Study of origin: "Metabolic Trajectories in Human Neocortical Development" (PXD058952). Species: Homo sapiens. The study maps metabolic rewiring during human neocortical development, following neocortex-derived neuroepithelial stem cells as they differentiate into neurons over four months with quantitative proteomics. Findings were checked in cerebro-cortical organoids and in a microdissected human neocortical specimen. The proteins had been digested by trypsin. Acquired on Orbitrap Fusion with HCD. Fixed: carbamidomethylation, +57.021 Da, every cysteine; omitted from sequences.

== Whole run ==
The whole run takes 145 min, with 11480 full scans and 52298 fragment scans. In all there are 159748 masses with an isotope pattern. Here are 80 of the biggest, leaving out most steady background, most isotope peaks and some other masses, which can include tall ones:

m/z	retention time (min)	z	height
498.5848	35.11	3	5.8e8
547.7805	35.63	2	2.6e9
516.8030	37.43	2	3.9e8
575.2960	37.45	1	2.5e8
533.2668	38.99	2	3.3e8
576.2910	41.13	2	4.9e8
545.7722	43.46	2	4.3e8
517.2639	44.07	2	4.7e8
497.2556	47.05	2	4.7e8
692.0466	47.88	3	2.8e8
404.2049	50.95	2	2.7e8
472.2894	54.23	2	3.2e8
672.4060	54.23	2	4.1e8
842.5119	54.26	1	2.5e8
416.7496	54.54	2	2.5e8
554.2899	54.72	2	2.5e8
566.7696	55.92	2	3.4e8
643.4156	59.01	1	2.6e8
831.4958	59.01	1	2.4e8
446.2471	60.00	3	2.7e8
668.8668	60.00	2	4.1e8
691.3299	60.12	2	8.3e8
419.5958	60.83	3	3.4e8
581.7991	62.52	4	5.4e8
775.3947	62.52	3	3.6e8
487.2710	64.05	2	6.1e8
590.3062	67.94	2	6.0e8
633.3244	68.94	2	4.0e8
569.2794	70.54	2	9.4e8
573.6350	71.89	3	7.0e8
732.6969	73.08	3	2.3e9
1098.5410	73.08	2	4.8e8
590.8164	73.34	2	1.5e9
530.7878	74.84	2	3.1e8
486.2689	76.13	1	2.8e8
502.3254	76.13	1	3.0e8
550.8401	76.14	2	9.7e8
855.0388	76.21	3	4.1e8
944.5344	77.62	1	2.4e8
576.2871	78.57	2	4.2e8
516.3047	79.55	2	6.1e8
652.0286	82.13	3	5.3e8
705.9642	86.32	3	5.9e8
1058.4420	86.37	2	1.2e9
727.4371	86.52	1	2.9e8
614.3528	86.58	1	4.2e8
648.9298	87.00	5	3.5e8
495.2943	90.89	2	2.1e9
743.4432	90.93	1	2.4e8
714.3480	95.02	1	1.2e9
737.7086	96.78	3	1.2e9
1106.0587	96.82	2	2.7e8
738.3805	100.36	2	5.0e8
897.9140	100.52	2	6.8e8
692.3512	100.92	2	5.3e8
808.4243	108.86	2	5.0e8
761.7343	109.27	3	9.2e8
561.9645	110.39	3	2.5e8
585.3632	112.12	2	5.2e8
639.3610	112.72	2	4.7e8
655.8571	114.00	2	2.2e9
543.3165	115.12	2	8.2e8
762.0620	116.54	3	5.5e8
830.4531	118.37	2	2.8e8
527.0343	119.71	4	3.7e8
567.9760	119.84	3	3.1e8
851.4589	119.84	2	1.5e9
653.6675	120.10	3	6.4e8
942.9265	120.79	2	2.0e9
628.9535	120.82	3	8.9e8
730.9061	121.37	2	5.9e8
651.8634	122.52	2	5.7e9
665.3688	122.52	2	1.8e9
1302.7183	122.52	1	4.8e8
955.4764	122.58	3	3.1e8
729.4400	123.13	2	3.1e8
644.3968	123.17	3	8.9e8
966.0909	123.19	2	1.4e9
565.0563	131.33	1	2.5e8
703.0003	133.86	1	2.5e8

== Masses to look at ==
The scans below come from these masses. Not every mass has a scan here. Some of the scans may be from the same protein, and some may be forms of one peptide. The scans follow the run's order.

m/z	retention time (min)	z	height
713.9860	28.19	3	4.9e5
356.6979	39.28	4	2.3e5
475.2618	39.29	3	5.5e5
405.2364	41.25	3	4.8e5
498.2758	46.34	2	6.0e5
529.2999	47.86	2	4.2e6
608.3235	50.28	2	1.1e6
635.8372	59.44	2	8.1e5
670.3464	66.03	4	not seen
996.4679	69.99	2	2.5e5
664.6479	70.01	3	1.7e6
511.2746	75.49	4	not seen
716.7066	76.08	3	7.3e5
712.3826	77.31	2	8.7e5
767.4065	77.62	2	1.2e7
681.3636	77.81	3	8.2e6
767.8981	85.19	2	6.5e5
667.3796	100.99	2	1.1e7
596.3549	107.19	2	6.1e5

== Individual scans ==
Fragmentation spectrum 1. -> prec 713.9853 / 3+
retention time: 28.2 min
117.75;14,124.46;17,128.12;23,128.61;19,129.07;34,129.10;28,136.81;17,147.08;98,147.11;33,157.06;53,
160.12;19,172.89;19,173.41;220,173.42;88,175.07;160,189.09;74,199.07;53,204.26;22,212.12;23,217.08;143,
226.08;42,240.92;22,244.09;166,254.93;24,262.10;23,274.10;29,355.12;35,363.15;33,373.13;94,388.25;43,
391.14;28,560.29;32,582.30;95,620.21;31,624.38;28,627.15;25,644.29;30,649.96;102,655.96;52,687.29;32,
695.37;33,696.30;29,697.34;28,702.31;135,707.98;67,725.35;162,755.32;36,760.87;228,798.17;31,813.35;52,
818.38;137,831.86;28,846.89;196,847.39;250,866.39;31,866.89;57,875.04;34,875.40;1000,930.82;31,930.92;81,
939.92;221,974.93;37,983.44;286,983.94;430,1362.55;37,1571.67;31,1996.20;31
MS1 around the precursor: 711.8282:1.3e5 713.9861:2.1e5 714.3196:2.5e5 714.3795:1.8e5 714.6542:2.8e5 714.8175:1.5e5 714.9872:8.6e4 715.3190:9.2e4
Suggested sequence: SSSEGGDAGNDTRNTTSDLQK [firm]
Source protein: Hepatoma-derived growth factor-related protein 3 (HDGFL3, Q9Y3E1)
Annotated peaks:
147.11  y1
388.25  y3
582.30  y10++
725.35  y13++
760.87  y14++
818.38  y15++
846.89  y16++
875.40  y17++
939.92  y18++
983.44  y19++
655.96  y19+++
175.07  b2
262.10  b3
391.14  b4
620.21  b7
129.10  y1-H2O
866.39  y17-H2O++
866.89  y17-NH3++
930.92  y18-H2O++
974.93  y19-NH3++
157.06  b2-H2O
244.09  b3-H2O
373.13  b4-H2O
147.08  a2
363.15  a4
707.98  parent-H2O+++
129.07  AG internal
189.09  TS internal
199.07  SE-H2O internal
217.08  SE internal
274.10  SEG internal
847.39  y16++ 13C
983.94  y19++ 13C

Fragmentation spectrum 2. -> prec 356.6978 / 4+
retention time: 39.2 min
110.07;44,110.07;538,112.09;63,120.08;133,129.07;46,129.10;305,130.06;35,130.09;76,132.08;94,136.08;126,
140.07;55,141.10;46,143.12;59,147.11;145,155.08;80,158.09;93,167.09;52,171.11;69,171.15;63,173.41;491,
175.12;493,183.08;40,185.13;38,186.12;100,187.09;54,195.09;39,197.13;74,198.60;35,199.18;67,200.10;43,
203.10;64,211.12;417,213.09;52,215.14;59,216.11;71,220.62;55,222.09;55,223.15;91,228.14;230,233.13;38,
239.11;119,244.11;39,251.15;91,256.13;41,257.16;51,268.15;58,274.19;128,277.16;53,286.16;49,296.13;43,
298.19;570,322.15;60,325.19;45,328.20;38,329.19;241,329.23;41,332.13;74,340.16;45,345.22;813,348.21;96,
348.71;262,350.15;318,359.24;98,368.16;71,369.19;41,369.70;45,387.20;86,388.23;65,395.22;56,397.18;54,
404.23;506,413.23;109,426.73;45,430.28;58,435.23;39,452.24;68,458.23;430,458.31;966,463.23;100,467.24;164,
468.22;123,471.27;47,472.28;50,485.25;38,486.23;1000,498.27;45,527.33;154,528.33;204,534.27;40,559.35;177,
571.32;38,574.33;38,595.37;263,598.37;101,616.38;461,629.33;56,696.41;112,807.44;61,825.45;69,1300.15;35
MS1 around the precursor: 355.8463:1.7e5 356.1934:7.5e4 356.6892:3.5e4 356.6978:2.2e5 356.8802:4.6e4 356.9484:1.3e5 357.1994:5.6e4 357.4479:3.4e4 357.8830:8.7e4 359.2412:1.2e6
Suggested sequence: AREEIETHIAVR [firm]
Source protein: RNA-binding protein MEX3A (MEX3A, A1L020)
Annotated peaks:
175.12  y1
274.19  y2
345.22  y3
458.31  y4
595.37  y5
298.19  y5++
696.41  y6
348.71  y6++
825.45  y7
413.23  y7++
228.14  b2
486.23  b4
158.09  y1-NH3
257.16  y2-NH3
328.20  y3-NH3
807.44  y7-H2O
404.23  y7-H2O++
211.12  b2-NH3
340.16  b3-NH3
468.22  b4-H2O
329.19  a3
458.23  a4
143.12  AV-CO internal
171.11  AV internal
185.13  IA internal
223.15  HI-CO internal
239.11  TH internal
251.15  HI internal
350.15  ETH-H2O internal
368.16  ETH internal
110.07  immonium H
112.09  immonium R-NH3

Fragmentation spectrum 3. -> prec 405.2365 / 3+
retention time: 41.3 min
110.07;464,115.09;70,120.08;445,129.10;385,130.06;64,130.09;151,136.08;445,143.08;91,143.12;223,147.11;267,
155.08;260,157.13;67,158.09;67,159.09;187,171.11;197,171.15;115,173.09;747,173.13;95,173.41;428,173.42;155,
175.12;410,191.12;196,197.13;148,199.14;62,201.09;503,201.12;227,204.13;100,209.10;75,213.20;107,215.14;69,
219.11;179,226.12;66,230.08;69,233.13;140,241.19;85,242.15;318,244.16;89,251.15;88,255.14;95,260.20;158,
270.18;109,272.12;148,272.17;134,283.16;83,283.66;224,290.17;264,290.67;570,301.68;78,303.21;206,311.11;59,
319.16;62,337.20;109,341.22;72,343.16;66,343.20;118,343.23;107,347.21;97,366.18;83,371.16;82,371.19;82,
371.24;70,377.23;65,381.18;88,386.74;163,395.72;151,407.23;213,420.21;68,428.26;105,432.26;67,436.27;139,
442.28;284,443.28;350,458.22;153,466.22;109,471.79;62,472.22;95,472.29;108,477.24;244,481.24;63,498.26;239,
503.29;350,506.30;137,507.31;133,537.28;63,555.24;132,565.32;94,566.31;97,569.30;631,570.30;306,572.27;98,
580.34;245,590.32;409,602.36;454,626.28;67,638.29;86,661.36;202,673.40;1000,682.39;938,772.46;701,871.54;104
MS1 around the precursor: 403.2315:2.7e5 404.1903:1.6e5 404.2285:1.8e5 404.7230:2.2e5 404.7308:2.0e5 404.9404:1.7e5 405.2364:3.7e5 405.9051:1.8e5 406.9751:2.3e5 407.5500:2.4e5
Suggested sequence: AEAAVVAVAEKR [firm]
Source protein: Selenoprotein H (SELENOH, Q8IZQ5)
Annotated peaks:
175.12  y1
303.21  y2
432.26  y3
503.29  y4
602.36  y5
301.68  y5++
673.40  y6
337.20  y6++
772.46  y7
386.74  y7++
871.54  y8
436.27  y8++
471.79  y9++
507.31  y10++
201.09  b2
272.12  b3
343.16  b4
158.09  y1-NH3
173.09  a2
242.15  AAV internal
270.18  AVV internal
341.22  AAVV internal
371.19  EAAV internal
Looks chimeric with: KDVDNAYM(ox)IK (3+, m/z 404.87): y1 147.11, y2 260.20, b3 343.20, y3 407.23, b4 458.22, y4 570.30, b5 572.27

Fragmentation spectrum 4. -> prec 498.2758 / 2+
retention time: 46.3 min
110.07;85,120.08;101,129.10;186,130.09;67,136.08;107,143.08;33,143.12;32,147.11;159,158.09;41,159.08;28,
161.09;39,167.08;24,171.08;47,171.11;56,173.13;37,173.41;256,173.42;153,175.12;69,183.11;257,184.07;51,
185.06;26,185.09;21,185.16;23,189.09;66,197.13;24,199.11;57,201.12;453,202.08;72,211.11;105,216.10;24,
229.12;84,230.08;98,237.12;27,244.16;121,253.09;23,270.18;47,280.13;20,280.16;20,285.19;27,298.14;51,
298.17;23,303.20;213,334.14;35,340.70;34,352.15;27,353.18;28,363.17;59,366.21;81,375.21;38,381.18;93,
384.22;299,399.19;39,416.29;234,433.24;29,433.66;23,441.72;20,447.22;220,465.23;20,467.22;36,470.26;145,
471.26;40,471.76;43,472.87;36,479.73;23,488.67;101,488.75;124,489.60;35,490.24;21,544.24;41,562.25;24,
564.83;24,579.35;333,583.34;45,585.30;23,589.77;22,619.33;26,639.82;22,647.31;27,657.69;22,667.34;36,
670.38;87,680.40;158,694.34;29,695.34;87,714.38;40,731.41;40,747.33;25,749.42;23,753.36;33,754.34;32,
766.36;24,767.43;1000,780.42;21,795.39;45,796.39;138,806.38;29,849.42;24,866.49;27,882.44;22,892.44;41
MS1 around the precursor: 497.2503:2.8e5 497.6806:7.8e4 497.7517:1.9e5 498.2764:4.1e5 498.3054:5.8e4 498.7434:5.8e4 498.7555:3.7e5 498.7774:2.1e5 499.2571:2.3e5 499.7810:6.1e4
Suggested sequence: EVSTYIK(fo)K [good]
Source protein: Elongation factor 1-alpha 1 (EEF1A1, P68104) (or a close relative)
Annotated peaks:
147.11  y1
303.20  y2
416.29  y3
579.35  y4
680.40  y5
340.70  y5++
767.43  y6
384.22  y6++
866.49  y7
229.12  b2
129.10  y1-H2O
130.09  y1-NH3
285.19  y2-H2O
749.42  y6-H2O
375.21  y6-H2O++
211.11  b2-H2O
298.14  b3-H2O
399.19  b4-H2O
562.25  b5-H2O
201.12  a2
161.09  ST-CO internal
171.08  ST-H2O internal
189.09  ST internal
270.18  IK(fo) internal
334.14  STY-H2O internal
352.15  STY internal
433.24  YIK(fo) internal
465.23  STYI internal
136.08  immonium Y

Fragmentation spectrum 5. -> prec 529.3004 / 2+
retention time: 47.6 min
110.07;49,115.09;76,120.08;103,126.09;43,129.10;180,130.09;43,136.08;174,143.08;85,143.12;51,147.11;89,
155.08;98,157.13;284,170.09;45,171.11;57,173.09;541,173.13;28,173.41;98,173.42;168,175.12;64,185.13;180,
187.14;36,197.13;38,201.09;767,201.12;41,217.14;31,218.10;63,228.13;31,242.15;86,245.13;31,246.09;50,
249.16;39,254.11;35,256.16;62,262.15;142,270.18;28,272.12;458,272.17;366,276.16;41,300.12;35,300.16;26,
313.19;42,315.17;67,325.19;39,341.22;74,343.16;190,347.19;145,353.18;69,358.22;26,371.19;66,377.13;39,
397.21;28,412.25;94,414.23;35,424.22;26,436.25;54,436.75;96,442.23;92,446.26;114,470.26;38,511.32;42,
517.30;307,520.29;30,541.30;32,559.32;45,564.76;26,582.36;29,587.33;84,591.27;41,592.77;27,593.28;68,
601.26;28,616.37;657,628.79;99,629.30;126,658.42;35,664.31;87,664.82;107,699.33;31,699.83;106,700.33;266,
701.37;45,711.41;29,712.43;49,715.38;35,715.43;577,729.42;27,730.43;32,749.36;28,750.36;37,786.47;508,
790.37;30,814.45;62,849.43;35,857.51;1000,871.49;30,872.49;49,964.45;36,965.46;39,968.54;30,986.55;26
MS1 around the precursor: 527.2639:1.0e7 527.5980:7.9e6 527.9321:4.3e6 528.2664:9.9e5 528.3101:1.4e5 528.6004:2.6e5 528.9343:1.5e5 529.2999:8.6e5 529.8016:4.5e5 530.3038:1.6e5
Against scan 3, the neutral mass is about 156.10 Da lighter. Shared peaks include that scan's b2, b3 and b4. Moved by the same mass: that scan's y2 to 147.11 (y1 here), y3 to 276.16 (y2 here), y4 to 347.19 (y3 here), y5 to 446.26 (y4 here), y6 to 517.30 (y5 here).
Suggested sequence: AEAAVVAVAEK [firm]
Source protein: Selenoprotein H (SELENOH, Q8IZQ5)
Annotated peaks:
147.11  y1
276.16  y2
347.19  y3
446.26  y4
517.30  y5
616.37  y6
715.43  y7
358.22  y7++
786.47  y8
857.51  y9
986.55  y10
201.09  b2
272.12  b3
343.16  b4
442.23  b5
541.30  b6
711.41  b8
129.10  y1-H2O
130.09  y1-NH3
968.54  y10-H2O
254.11  b3-H2O
424.22  b5-H2O
173.09  a2
315.17  a4
414.23  a5
520.29  parent-H2O++
115.09  AA-CO internal
143.08  AA internal
143.12  AV-CO internal
171.11  AV internal
242.15  AAV internal
270.18  AVV internal
300.16  VAE internal
341.22  AAVV internal
371.19  EAAV internal

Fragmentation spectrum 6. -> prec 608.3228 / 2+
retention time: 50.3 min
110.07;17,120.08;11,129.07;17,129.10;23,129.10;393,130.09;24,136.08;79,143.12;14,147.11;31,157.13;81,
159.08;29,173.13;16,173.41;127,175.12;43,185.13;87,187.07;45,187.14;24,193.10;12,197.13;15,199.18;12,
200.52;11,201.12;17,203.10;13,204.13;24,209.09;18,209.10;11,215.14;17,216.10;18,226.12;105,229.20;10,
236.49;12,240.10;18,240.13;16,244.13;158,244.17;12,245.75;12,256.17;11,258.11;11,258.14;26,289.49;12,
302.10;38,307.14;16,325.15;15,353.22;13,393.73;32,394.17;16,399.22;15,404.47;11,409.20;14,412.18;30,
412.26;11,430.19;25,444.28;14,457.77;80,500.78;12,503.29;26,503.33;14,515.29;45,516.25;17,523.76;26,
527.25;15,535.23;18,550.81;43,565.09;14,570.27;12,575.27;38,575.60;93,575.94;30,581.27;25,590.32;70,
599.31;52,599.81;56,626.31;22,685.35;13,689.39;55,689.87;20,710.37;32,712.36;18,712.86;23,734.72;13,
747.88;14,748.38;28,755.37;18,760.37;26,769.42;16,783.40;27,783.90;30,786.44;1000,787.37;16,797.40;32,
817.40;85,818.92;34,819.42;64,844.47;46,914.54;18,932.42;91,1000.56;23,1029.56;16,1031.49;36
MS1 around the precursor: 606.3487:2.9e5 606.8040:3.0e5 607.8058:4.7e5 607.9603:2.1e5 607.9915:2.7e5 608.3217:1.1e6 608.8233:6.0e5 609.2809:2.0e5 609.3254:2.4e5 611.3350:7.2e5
Suggested sequence: DADKPVSSQLR [firm]
Source protein: Cytoplasmic dynein 1 heavy chain 1 (DYNC1H1, Q14204)
Annotated peaks:
175.12  y1
503.29  y4
590.32  y5
689.39  y6
786.44  y7
393.73  y7++
914.54  y8
457.77  y8++
1029.56  y9
515.29  y9++
550.81  y10++
187.07  b2
302.10  b3
430.19  b4
527.25  b5
626.31  b6
769.42  y7-NH3
412.18  b4-H2O
159.08  a2
599.31  parent-H2O++
599.81  parent-NH3++
197.13  PV internal
216.10  SQ internal
244.13  DK internal
412.26  KPVS internal

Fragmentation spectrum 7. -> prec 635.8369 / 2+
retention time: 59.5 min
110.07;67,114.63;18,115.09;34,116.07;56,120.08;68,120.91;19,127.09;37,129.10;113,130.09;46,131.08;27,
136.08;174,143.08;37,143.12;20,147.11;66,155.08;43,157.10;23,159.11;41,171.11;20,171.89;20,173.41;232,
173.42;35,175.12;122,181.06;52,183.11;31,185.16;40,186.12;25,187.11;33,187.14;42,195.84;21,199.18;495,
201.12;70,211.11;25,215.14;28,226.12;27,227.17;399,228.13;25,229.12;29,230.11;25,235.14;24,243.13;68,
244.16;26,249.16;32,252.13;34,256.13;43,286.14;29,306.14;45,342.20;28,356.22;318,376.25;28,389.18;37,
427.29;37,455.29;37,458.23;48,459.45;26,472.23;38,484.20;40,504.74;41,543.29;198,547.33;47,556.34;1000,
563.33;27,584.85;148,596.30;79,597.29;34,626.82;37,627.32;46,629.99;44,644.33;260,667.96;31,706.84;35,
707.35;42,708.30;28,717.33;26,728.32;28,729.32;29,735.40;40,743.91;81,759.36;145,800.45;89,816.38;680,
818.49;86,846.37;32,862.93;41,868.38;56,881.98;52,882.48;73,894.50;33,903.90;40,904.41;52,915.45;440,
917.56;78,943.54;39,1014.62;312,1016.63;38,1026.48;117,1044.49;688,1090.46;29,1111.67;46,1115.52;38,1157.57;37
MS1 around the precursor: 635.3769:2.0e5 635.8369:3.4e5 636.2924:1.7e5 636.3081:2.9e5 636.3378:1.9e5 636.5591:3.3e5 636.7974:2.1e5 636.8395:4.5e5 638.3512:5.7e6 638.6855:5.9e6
Suggested sequence: IIEVGDTPK(fo)DR [good]
Source protein: Protein transport protein Sec61 subunit alpha isoform 1 (SEC61A1, P61619) (or a close relative)
Annotated peaks:
175.12  y1
543.29  y4
644.33  y5
759.36  y6
816.38  y7
915.45  y8
458.23  y8++
1044.49  y9
1157.57  y10
227.17  b2
356.22  b3
455.29  b4
1026.48  y9-H2O
199.18  a2
427.29  a4
626.82  parent-H2O++
129.10  VG-CO internal
157.10  VG internal
201.12  EV-CO internal
211.11  EV-H2O internal
215.14  IE-CO internal
229.12  EV internal
243.13  IE internal
286.14  EVG internal
342.20  IEV internal
627.32  parent-H2O++ 13C

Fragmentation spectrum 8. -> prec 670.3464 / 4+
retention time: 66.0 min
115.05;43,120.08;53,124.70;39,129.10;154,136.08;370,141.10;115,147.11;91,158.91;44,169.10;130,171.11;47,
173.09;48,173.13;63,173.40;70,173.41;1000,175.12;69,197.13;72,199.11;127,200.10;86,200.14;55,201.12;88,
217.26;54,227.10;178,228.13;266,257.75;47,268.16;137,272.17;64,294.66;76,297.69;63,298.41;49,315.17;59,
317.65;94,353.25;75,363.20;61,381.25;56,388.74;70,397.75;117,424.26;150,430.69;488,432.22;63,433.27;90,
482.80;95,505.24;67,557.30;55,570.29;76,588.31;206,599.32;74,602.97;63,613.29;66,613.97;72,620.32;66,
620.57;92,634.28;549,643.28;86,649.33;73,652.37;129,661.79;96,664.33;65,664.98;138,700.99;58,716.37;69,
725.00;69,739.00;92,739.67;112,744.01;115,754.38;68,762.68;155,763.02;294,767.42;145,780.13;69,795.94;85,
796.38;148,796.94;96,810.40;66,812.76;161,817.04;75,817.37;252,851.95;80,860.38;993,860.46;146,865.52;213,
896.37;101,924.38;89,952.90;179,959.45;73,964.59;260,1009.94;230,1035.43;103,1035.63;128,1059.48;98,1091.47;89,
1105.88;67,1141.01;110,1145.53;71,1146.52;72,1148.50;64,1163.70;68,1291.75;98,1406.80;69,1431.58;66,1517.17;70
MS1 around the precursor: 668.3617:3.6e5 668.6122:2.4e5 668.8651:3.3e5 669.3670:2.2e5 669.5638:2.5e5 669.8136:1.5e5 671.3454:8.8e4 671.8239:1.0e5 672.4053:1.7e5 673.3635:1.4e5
Suggested sequence: VLRPQVTAVAQQNQGEVPEPQDM(ox)K [firm]
Source protein: Cytoplasmic dynein 1 heavy chain 1 (DYNC1H1, Q14204)
Annotated peaks:
147.11  y1
634.28  y5
317.65  y5++
860.38  y7
430.69  y7++
959.45  y8
297.69  b5++
397.75  b7++
865.52  b8
433.27  b8++
964.59  b9
482.80  b9++
1035.63  b10
1163.70  b11
1291.75  b12
767.42  b14++
795.94  b15++
860.46  b16++
129.10  y1-H2O
570.29  y5-CH4SO
796.38  y7-CH4SO
388.74  b7-H2O++
424.26  b8-H2O++
851.95  b16-NH3++

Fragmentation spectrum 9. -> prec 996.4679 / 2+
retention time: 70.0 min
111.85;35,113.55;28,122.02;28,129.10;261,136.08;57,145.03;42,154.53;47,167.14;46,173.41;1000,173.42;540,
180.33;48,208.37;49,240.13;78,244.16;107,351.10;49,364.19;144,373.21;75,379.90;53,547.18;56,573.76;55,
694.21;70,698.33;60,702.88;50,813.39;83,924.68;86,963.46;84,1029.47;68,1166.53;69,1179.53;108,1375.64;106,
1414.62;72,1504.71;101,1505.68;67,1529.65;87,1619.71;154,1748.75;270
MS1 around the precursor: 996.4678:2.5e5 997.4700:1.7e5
Suggested sequence: SLYVAEYHSEPVEDEKP [firm]
Source protein: Probable ATP-dependent RNA helicase DDX6 (DDX6, P26196)
Annotated peaks:
244.16  y2
373.21  y3
813.39  y7
1029.47  y9
1166.53  y10
1529.65  y13
364.19  b3
963.46  b8
1179.53  b10
1375.64  b12
1504.71  b13
1619.71  b14
1748.75  b15
698.33  y6-H2O
136.08  immonium Y

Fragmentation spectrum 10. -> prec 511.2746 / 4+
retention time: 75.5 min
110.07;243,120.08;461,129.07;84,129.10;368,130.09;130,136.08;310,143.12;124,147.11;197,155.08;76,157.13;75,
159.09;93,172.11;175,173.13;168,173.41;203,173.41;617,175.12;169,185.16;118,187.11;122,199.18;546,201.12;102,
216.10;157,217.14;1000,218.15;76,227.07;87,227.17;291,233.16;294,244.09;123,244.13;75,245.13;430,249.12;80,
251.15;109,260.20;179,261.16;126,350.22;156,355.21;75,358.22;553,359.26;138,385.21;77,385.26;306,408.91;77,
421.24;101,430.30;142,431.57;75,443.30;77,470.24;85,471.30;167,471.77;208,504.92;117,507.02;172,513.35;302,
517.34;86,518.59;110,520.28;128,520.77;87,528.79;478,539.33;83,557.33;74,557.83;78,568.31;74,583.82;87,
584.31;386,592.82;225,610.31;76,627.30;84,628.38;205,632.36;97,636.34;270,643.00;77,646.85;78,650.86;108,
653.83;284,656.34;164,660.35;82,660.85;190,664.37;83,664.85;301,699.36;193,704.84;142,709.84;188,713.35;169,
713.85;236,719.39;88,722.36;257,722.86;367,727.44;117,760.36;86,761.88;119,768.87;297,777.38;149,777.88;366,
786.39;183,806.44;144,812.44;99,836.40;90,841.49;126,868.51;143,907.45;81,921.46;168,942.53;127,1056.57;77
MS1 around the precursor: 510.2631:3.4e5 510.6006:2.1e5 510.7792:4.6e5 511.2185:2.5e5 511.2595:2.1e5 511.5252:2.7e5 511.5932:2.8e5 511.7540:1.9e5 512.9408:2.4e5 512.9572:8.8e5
Suggested sequence: MILIQDGSQNTNVDKPLR [firm]
Source protein: Far upstream element-binding protein 2 (KHSRP, Q92945)
Annotated peaks:
175.12  y1
385.26  y3
513.35  y4
628.38  y5
727.44  y6
841.49  y7
421.24  y7++
942.53  y8
471.77  y8++
1056.57  y9
528.79  y9++
592.82  y10++
636.34  y11++
664.85  y12++
722.36  y13++
786.39  y14++
245.13  b2
358.22  b3
471.30  b4
520.28  y9-NH3++
583.82  y10-H2O++
584.31  y10-NH3++
656.34  y12-NH3++
713.35  y13-H2O++
713.85  y13-NH3++
777.38  y14-H2O++
777.88  y14-NH3++
217.14  a2
443.30  a4
199.18  IL-CO internal
216.10  SQ internal
227.17  IL internal
244.09  QD internal
244.13  DK internal
722.86  y13++ 13C
Looks chimeric with: VIHLSNLPHSGYSDSAVLK (4+, m/z 510.03): y1 147.11, y2 260.20, b3 350.22, y3 359.26, y4 430.30, y5 517.34, y6 632.36, b6 664.37, y7 719.39

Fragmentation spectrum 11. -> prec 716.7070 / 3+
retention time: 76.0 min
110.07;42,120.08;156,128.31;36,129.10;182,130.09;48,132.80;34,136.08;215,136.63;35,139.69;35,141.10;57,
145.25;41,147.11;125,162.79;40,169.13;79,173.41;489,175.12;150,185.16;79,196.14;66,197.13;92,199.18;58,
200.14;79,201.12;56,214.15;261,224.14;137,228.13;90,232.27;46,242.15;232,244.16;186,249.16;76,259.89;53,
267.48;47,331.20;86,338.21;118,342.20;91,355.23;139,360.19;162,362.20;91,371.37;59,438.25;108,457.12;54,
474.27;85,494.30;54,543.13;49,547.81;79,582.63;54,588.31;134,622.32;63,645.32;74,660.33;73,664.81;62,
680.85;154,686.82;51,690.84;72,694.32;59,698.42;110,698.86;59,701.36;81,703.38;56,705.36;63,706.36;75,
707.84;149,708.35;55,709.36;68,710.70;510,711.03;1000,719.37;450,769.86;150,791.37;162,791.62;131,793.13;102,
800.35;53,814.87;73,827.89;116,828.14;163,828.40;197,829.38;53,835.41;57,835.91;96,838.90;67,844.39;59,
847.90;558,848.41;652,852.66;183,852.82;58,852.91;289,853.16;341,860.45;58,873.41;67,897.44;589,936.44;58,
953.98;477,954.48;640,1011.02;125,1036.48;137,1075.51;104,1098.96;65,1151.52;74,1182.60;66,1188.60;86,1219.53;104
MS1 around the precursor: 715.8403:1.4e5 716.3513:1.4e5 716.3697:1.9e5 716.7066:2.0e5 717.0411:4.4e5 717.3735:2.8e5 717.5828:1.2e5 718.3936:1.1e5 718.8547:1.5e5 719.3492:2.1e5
Suggested sequence: QLIVGVNK(me)MDSTEPPYSQK [fair]
Source protein: Elongation factor 1-alpha 1 (EEF1A1, P68104) (or a close relative), if the peptide is right
Annotated peaks:
147.11  y1
362.20  y3
622.32  y5
719.37  y6
360.19  y6++
848.41  y7
1151.52  y10
769.86  y13++
847.90  y15++
897.44  y16++
953.98  y17++
242.15  b2
355.23  b3
129.10  y1-H2O
130.09  y1-NH3
701.36  y6-H2O
838.90  y15-H2O++
224.14  b2-H2O
338.21  b3-NH3
494.30  b5-NH3
547.81  b10-H2O++
706.36  b13-H2O++
214.15  a2
710.70  parent-H2O+++
711.03  parent-NH3+++
136.08  immonium Y
954.48  y17++ 13C

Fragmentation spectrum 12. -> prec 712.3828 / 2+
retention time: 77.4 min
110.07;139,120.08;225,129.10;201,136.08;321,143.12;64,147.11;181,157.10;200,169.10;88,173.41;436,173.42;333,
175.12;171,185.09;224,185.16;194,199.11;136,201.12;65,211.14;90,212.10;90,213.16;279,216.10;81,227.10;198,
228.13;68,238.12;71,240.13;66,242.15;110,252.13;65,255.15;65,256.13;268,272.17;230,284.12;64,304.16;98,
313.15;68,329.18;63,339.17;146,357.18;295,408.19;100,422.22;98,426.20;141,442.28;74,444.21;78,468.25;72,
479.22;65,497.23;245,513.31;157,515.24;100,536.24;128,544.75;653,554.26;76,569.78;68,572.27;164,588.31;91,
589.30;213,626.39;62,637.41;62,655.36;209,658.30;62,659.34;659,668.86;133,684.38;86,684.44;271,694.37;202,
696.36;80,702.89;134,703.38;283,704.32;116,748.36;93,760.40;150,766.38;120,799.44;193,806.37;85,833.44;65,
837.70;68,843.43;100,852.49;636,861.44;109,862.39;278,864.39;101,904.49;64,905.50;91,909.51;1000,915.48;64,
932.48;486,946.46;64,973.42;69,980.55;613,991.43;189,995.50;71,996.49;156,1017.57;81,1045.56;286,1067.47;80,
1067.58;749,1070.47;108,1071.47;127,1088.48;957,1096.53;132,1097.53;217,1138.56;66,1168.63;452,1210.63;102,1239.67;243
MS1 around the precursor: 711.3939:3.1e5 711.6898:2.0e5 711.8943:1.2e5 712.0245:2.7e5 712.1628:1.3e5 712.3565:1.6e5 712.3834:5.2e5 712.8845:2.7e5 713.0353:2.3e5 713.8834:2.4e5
Suggested sequence: SPATSAGPELAGLPR [firm]
Source protein: RNA-binding protein MEX3A (MEX3A, A1L020)
Annotated peaks:
175.12  y1
272.17  y2
442.28  y4
513.31  y5
626.39  y6
852.49  y8
909.51  y9
980.55  y10
1067.58  y11
1168.63  y12
1239.67  y13
668.86  y14++
185.09  b2
256.13  b3
357.18  b4
444.21  b5
515.24  b6
572.27  b7
255.15  y2-NH3
238.12  b3-H2O
339.17  b4-H2O
426.20  b5-H2O
497.23  b6-H2O
554.26  b7-H2O
157.10  a2
228.13  a3
329.18  a4
703.38  parent-H2O++
216.10  SAG internal
242.15  LAG internal
284.12  GPE internal
313.15  SAGP internal

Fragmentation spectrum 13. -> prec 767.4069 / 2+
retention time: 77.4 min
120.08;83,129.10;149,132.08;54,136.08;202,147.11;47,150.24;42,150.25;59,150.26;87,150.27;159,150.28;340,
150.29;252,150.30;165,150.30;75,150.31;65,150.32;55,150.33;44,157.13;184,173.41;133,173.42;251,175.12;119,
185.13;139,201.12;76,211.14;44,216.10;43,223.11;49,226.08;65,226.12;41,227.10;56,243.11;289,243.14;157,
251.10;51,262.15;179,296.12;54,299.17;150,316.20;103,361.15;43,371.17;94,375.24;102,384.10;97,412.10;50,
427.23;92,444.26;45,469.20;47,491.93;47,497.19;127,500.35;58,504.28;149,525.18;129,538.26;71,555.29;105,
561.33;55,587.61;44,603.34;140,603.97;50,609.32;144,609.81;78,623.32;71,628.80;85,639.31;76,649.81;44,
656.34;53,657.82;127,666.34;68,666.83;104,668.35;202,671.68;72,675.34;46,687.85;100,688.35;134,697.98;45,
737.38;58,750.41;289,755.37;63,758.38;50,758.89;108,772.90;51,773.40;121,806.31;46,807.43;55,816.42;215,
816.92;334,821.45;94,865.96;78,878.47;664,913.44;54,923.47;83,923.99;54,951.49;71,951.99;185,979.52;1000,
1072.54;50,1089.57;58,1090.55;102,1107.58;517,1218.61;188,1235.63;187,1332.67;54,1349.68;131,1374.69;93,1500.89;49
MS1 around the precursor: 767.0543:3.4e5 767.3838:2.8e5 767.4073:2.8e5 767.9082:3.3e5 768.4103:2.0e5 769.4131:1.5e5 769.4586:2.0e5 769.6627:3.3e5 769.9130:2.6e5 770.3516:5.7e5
Suggested sequence: AINQQTGAFVEISR [firm]
Source protein: Far upstream element-binding protein 2 (KHSRP, Q92945)
Annotated peaks:
175.12  y1
262.15  y2
375.24  y3
504.28  y4
603.34  y5
750.41  y6
821.45  y7
878.47  y8
979.52  y9
1107.58  y10
1235.63  y11
1349.68  y12
675.34  y12++
185.13  b2
299.17  b3
427.23  b4
555.29  b5
656.34  b6
1089.57  y10-H2O
1090.55  y10-NH3
1218.61  y11-NH3
609.32  y11-H2O++
609.81  y11-NH3++
666.34  y12-H2O++
666.83  y12-NH3++
538.26  b5-NH3
639.31  b6-NH3
157.13  a2
758.89  parent-NH3++
201.12  IS internal
243.11  NQ internal
371.17  NQQ internal
120.08  immonium F

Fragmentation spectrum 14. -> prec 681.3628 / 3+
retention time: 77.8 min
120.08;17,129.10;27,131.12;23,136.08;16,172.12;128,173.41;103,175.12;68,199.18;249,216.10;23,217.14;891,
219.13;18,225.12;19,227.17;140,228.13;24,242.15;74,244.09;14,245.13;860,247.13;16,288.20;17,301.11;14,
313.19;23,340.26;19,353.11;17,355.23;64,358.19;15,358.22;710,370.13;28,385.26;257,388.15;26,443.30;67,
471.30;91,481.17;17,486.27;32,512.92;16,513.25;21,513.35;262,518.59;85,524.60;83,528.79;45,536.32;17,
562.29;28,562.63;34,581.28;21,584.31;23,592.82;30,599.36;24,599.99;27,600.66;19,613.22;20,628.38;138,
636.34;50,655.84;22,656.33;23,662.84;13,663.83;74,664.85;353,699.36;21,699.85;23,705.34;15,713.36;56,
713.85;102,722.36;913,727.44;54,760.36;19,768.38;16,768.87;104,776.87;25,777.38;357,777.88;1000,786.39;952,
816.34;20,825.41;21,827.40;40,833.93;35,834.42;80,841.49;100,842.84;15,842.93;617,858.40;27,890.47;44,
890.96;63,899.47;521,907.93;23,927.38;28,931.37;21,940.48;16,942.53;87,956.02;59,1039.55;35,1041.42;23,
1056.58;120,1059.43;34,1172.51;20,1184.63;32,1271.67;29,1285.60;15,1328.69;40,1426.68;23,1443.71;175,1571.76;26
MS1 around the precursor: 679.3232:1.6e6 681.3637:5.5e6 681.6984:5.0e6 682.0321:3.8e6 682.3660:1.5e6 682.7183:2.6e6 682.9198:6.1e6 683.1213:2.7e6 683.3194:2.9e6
The same neutral mass as scan 10, at another charge, but 2 min later. Shared peaks include scan 10's y8, y9, y9++, y10++, y11++, y12++, y13++ and y14++.
Suggested sequence: MILIQDGSQNTNVDKPLR [firm]
Source protein: Far upstream element-binding protein 2 (KHSRP, Q92945)
Annotated peaks:
175.12  y1
288.20  y2
385.26  y3
513.35  y4
628.38  y5
727.44  y6
841.49  y7
942.53  y8
1056.58  y9
528.79  y9++
1184.63  y10
592.82  y10++
1271.67  y11
636.34  y11++
1328.69  y12
664.85  y12++
1443.71  y13
722.36  y13++
1571.76  y14
786.39  y14++
842.93  y15++
562.29  y15+++
899.47  y16++
599.99  y16+++
956.02  y17++
245.13  b2
358.22  b3
471.30  b4
599.36  b5
1039.55  y9-NH3
584.31  y10-NH3++
655.84  y12-H2O++
656.33  y12-NH3++
1426.68  y13-NH3
713.36  y13-H2O++
713.85  y13-NH3++
777.38  y14-H2O++
777.88  y14-NH3++
833.93  y15-H2O++
834.42  y15-NH3++
890.47  y16-H2O++
890.96  y16-NH3++
217.14  a2
443.30  a4
199.18  IL-CO internal
216.10  SQ internal
227.17  IL internal
242.15  IQ internal
244.09  QD internal
301.11  QDG internal
340.26  ILI internal
355.23  LIQ internal
388.15  QDGS internal
562.63  y15+++ 13C

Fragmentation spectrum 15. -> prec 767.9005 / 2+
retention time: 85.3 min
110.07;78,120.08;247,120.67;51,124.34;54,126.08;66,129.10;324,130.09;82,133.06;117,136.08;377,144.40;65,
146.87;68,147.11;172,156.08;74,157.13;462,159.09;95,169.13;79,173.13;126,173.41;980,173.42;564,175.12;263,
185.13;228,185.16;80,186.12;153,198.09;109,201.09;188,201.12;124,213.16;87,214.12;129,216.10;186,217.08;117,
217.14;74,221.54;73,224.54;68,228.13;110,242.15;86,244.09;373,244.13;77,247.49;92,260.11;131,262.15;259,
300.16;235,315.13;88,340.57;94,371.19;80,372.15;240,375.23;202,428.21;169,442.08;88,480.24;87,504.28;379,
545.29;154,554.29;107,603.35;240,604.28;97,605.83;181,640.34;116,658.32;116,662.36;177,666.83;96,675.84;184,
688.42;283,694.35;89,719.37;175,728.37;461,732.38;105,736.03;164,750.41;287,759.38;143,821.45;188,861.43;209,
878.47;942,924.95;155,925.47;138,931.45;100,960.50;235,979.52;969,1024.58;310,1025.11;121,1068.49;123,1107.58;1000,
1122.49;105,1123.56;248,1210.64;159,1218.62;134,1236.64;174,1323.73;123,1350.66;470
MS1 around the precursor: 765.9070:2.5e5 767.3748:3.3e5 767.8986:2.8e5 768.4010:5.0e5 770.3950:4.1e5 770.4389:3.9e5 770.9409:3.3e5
Against scan 13, this peptide measures about 0.99 Da heavier. Shared peaks include that scan's y3, y4, y5, y6, y7, y8, y9 and y10. Moved by the same mass, divided by the ion's charge: that scan's b3 to 300.16, b4 to 428.21, y12 to 1350.66, y12++ to 675.84.
Suggested sequence: AIN(deam)QQTGAFVEISR [firm]
Source protein: Far upstream element-binding protein 2 (KHSRP, Q92945)
Annotated peaks:
175.12  y1
262.15  y2
375.23  y3
504.28  y4
603.35  y5
750.41  y6
821.45  y7
878.47  y8
979.52  y9
1107.58  y10
554.29  y10++
1350.66  y12
675.84  y12++
732.38  y13++
185.13  b2
300.16  b3
428.21  b4
545.29  y10-H2O++
1218.62  y11-NH3
666.83  y12-H2O++
157.13  a2
759.38  parent-NH3++
173.13  IS-CO internal
201.12  IS internal
216.10  N(deam)Q-CO internal
244.09  N(deam)Q internal
372.15  N(deam)QQ internal
120.08  immonium F

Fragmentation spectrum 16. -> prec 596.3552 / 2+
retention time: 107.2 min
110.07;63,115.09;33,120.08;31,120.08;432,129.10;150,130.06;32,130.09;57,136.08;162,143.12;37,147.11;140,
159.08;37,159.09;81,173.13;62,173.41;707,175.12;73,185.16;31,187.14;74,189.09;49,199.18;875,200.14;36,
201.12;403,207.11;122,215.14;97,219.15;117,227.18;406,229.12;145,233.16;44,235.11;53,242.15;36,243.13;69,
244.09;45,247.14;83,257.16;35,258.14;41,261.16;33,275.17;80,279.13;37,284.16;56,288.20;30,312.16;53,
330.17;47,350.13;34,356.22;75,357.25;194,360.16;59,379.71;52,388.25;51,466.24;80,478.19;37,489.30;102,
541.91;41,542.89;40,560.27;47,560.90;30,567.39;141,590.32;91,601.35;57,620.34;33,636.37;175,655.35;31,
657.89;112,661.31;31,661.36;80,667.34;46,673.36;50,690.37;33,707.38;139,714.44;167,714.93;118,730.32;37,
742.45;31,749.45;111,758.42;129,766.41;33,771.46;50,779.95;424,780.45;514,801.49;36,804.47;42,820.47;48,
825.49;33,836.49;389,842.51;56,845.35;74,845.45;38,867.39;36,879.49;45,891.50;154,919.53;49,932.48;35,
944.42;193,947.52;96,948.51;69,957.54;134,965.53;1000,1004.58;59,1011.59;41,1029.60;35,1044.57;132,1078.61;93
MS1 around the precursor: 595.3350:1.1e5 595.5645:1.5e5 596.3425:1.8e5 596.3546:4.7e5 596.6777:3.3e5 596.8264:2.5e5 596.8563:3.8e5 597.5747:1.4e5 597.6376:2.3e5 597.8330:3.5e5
Suggested sequence: LIESLFTIQK [firm]
Source protein: General transcription factor 3C polypeptide 1 (GTF3C1, Q12789)
Annotated peaks:
147.11  y1
275.17  y2
388.25  y3
489.30  y4
636.37  y5
749.45  y6
836.49  y7
965.53  y8
1078.61  y9
227.18  b2
356.22  b3
129.10  y1-H2O
130.09  y1-NH3
257.16  y2-H2O
258.14  y2-NH3
947.52  y8-H2O
948.51  y8-NH3
199.18  a2
312.16  IES-H2O internal
330.17  IES internal
120.08  immonium F
Looks chimeric with: FSDQFPLPLK (2+, m/z 596.33): b2 235.11, b3 350.13, y3 357.25, b4 478.19, y5 567.39, y8 957.54, y9 1044.57

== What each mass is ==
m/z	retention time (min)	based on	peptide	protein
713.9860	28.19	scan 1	SSSEGGDAGNDTRNTTSDLQK	HDGFL3
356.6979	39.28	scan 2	AREEIETHIAVR	MEX3A
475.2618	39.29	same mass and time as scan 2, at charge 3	AREEIETHIAVR	MEX3A
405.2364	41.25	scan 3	AEAAVVAVAEKR	SELENOH
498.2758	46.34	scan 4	EVSTYIK(fo)K	EEF1A1 (or a close relative)
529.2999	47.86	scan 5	AEAAVVAVAEK	SELENOH
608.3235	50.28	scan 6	DADKPVSSQLR	DYNC1H1
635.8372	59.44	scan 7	IIEVGDTPK(fo)DR	SEC61A1 (or a close relative)
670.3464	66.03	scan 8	VLRPQVTAVAQQNQGEVPEPQDM(ox)K	DYNC1H1
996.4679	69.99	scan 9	SLYVAEYHSEPVEDEKP	DDX6
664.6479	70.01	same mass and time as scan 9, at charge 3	SLYVAEYHSEPVEDEKP	DDX6
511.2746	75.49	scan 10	MILIQDGSQNTNVDKPLR	KHSRP
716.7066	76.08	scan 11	QLIVGVNK(me)MDSTEPPYSQK (uncertain)	EEF1A1 (or a close relative), if the peptide is right
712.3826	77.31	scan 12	SPATSAGPELAGLPR	MEX3A
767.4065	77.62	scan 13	AINQQTGAFVEISR	KHSRP
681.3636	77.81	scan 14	MILIQDGSQNTNVDKPLR	KHSRP
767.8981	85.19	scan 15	AIN(deam)QQTGAFVEISR	KHSRP
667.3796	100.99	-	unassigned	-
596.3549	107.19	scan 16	LIESLFTIQK	GTF3C1

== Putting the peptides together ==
- Scans 2 and 12: 2 peptides of RNA-binding protein MEX3A (MEX3A, A1L020). These scans cover residues 280-291 and 428-442 of its 520 residues.
- Scans 3 and 5: 2 peptides of Selenoprotein H (SELENOH, Q8IZQ5). These scans cover residues 10-21 of its 122 residues.
- Scans 6 and 8: 2 peptides of Cytoplasmic dynein 1 heavy chain 1 (DYNC1H1, Q14204). These scans cover residues 126-136 and 483-506 of its 4646 residues.
- Scans 10, 13, 14 and 15: 2 peptides of Far upstream element-binding protein 2 (KHSRP, Q92945). These scans cover residues 267-284 and 449-462 of its 711 residues.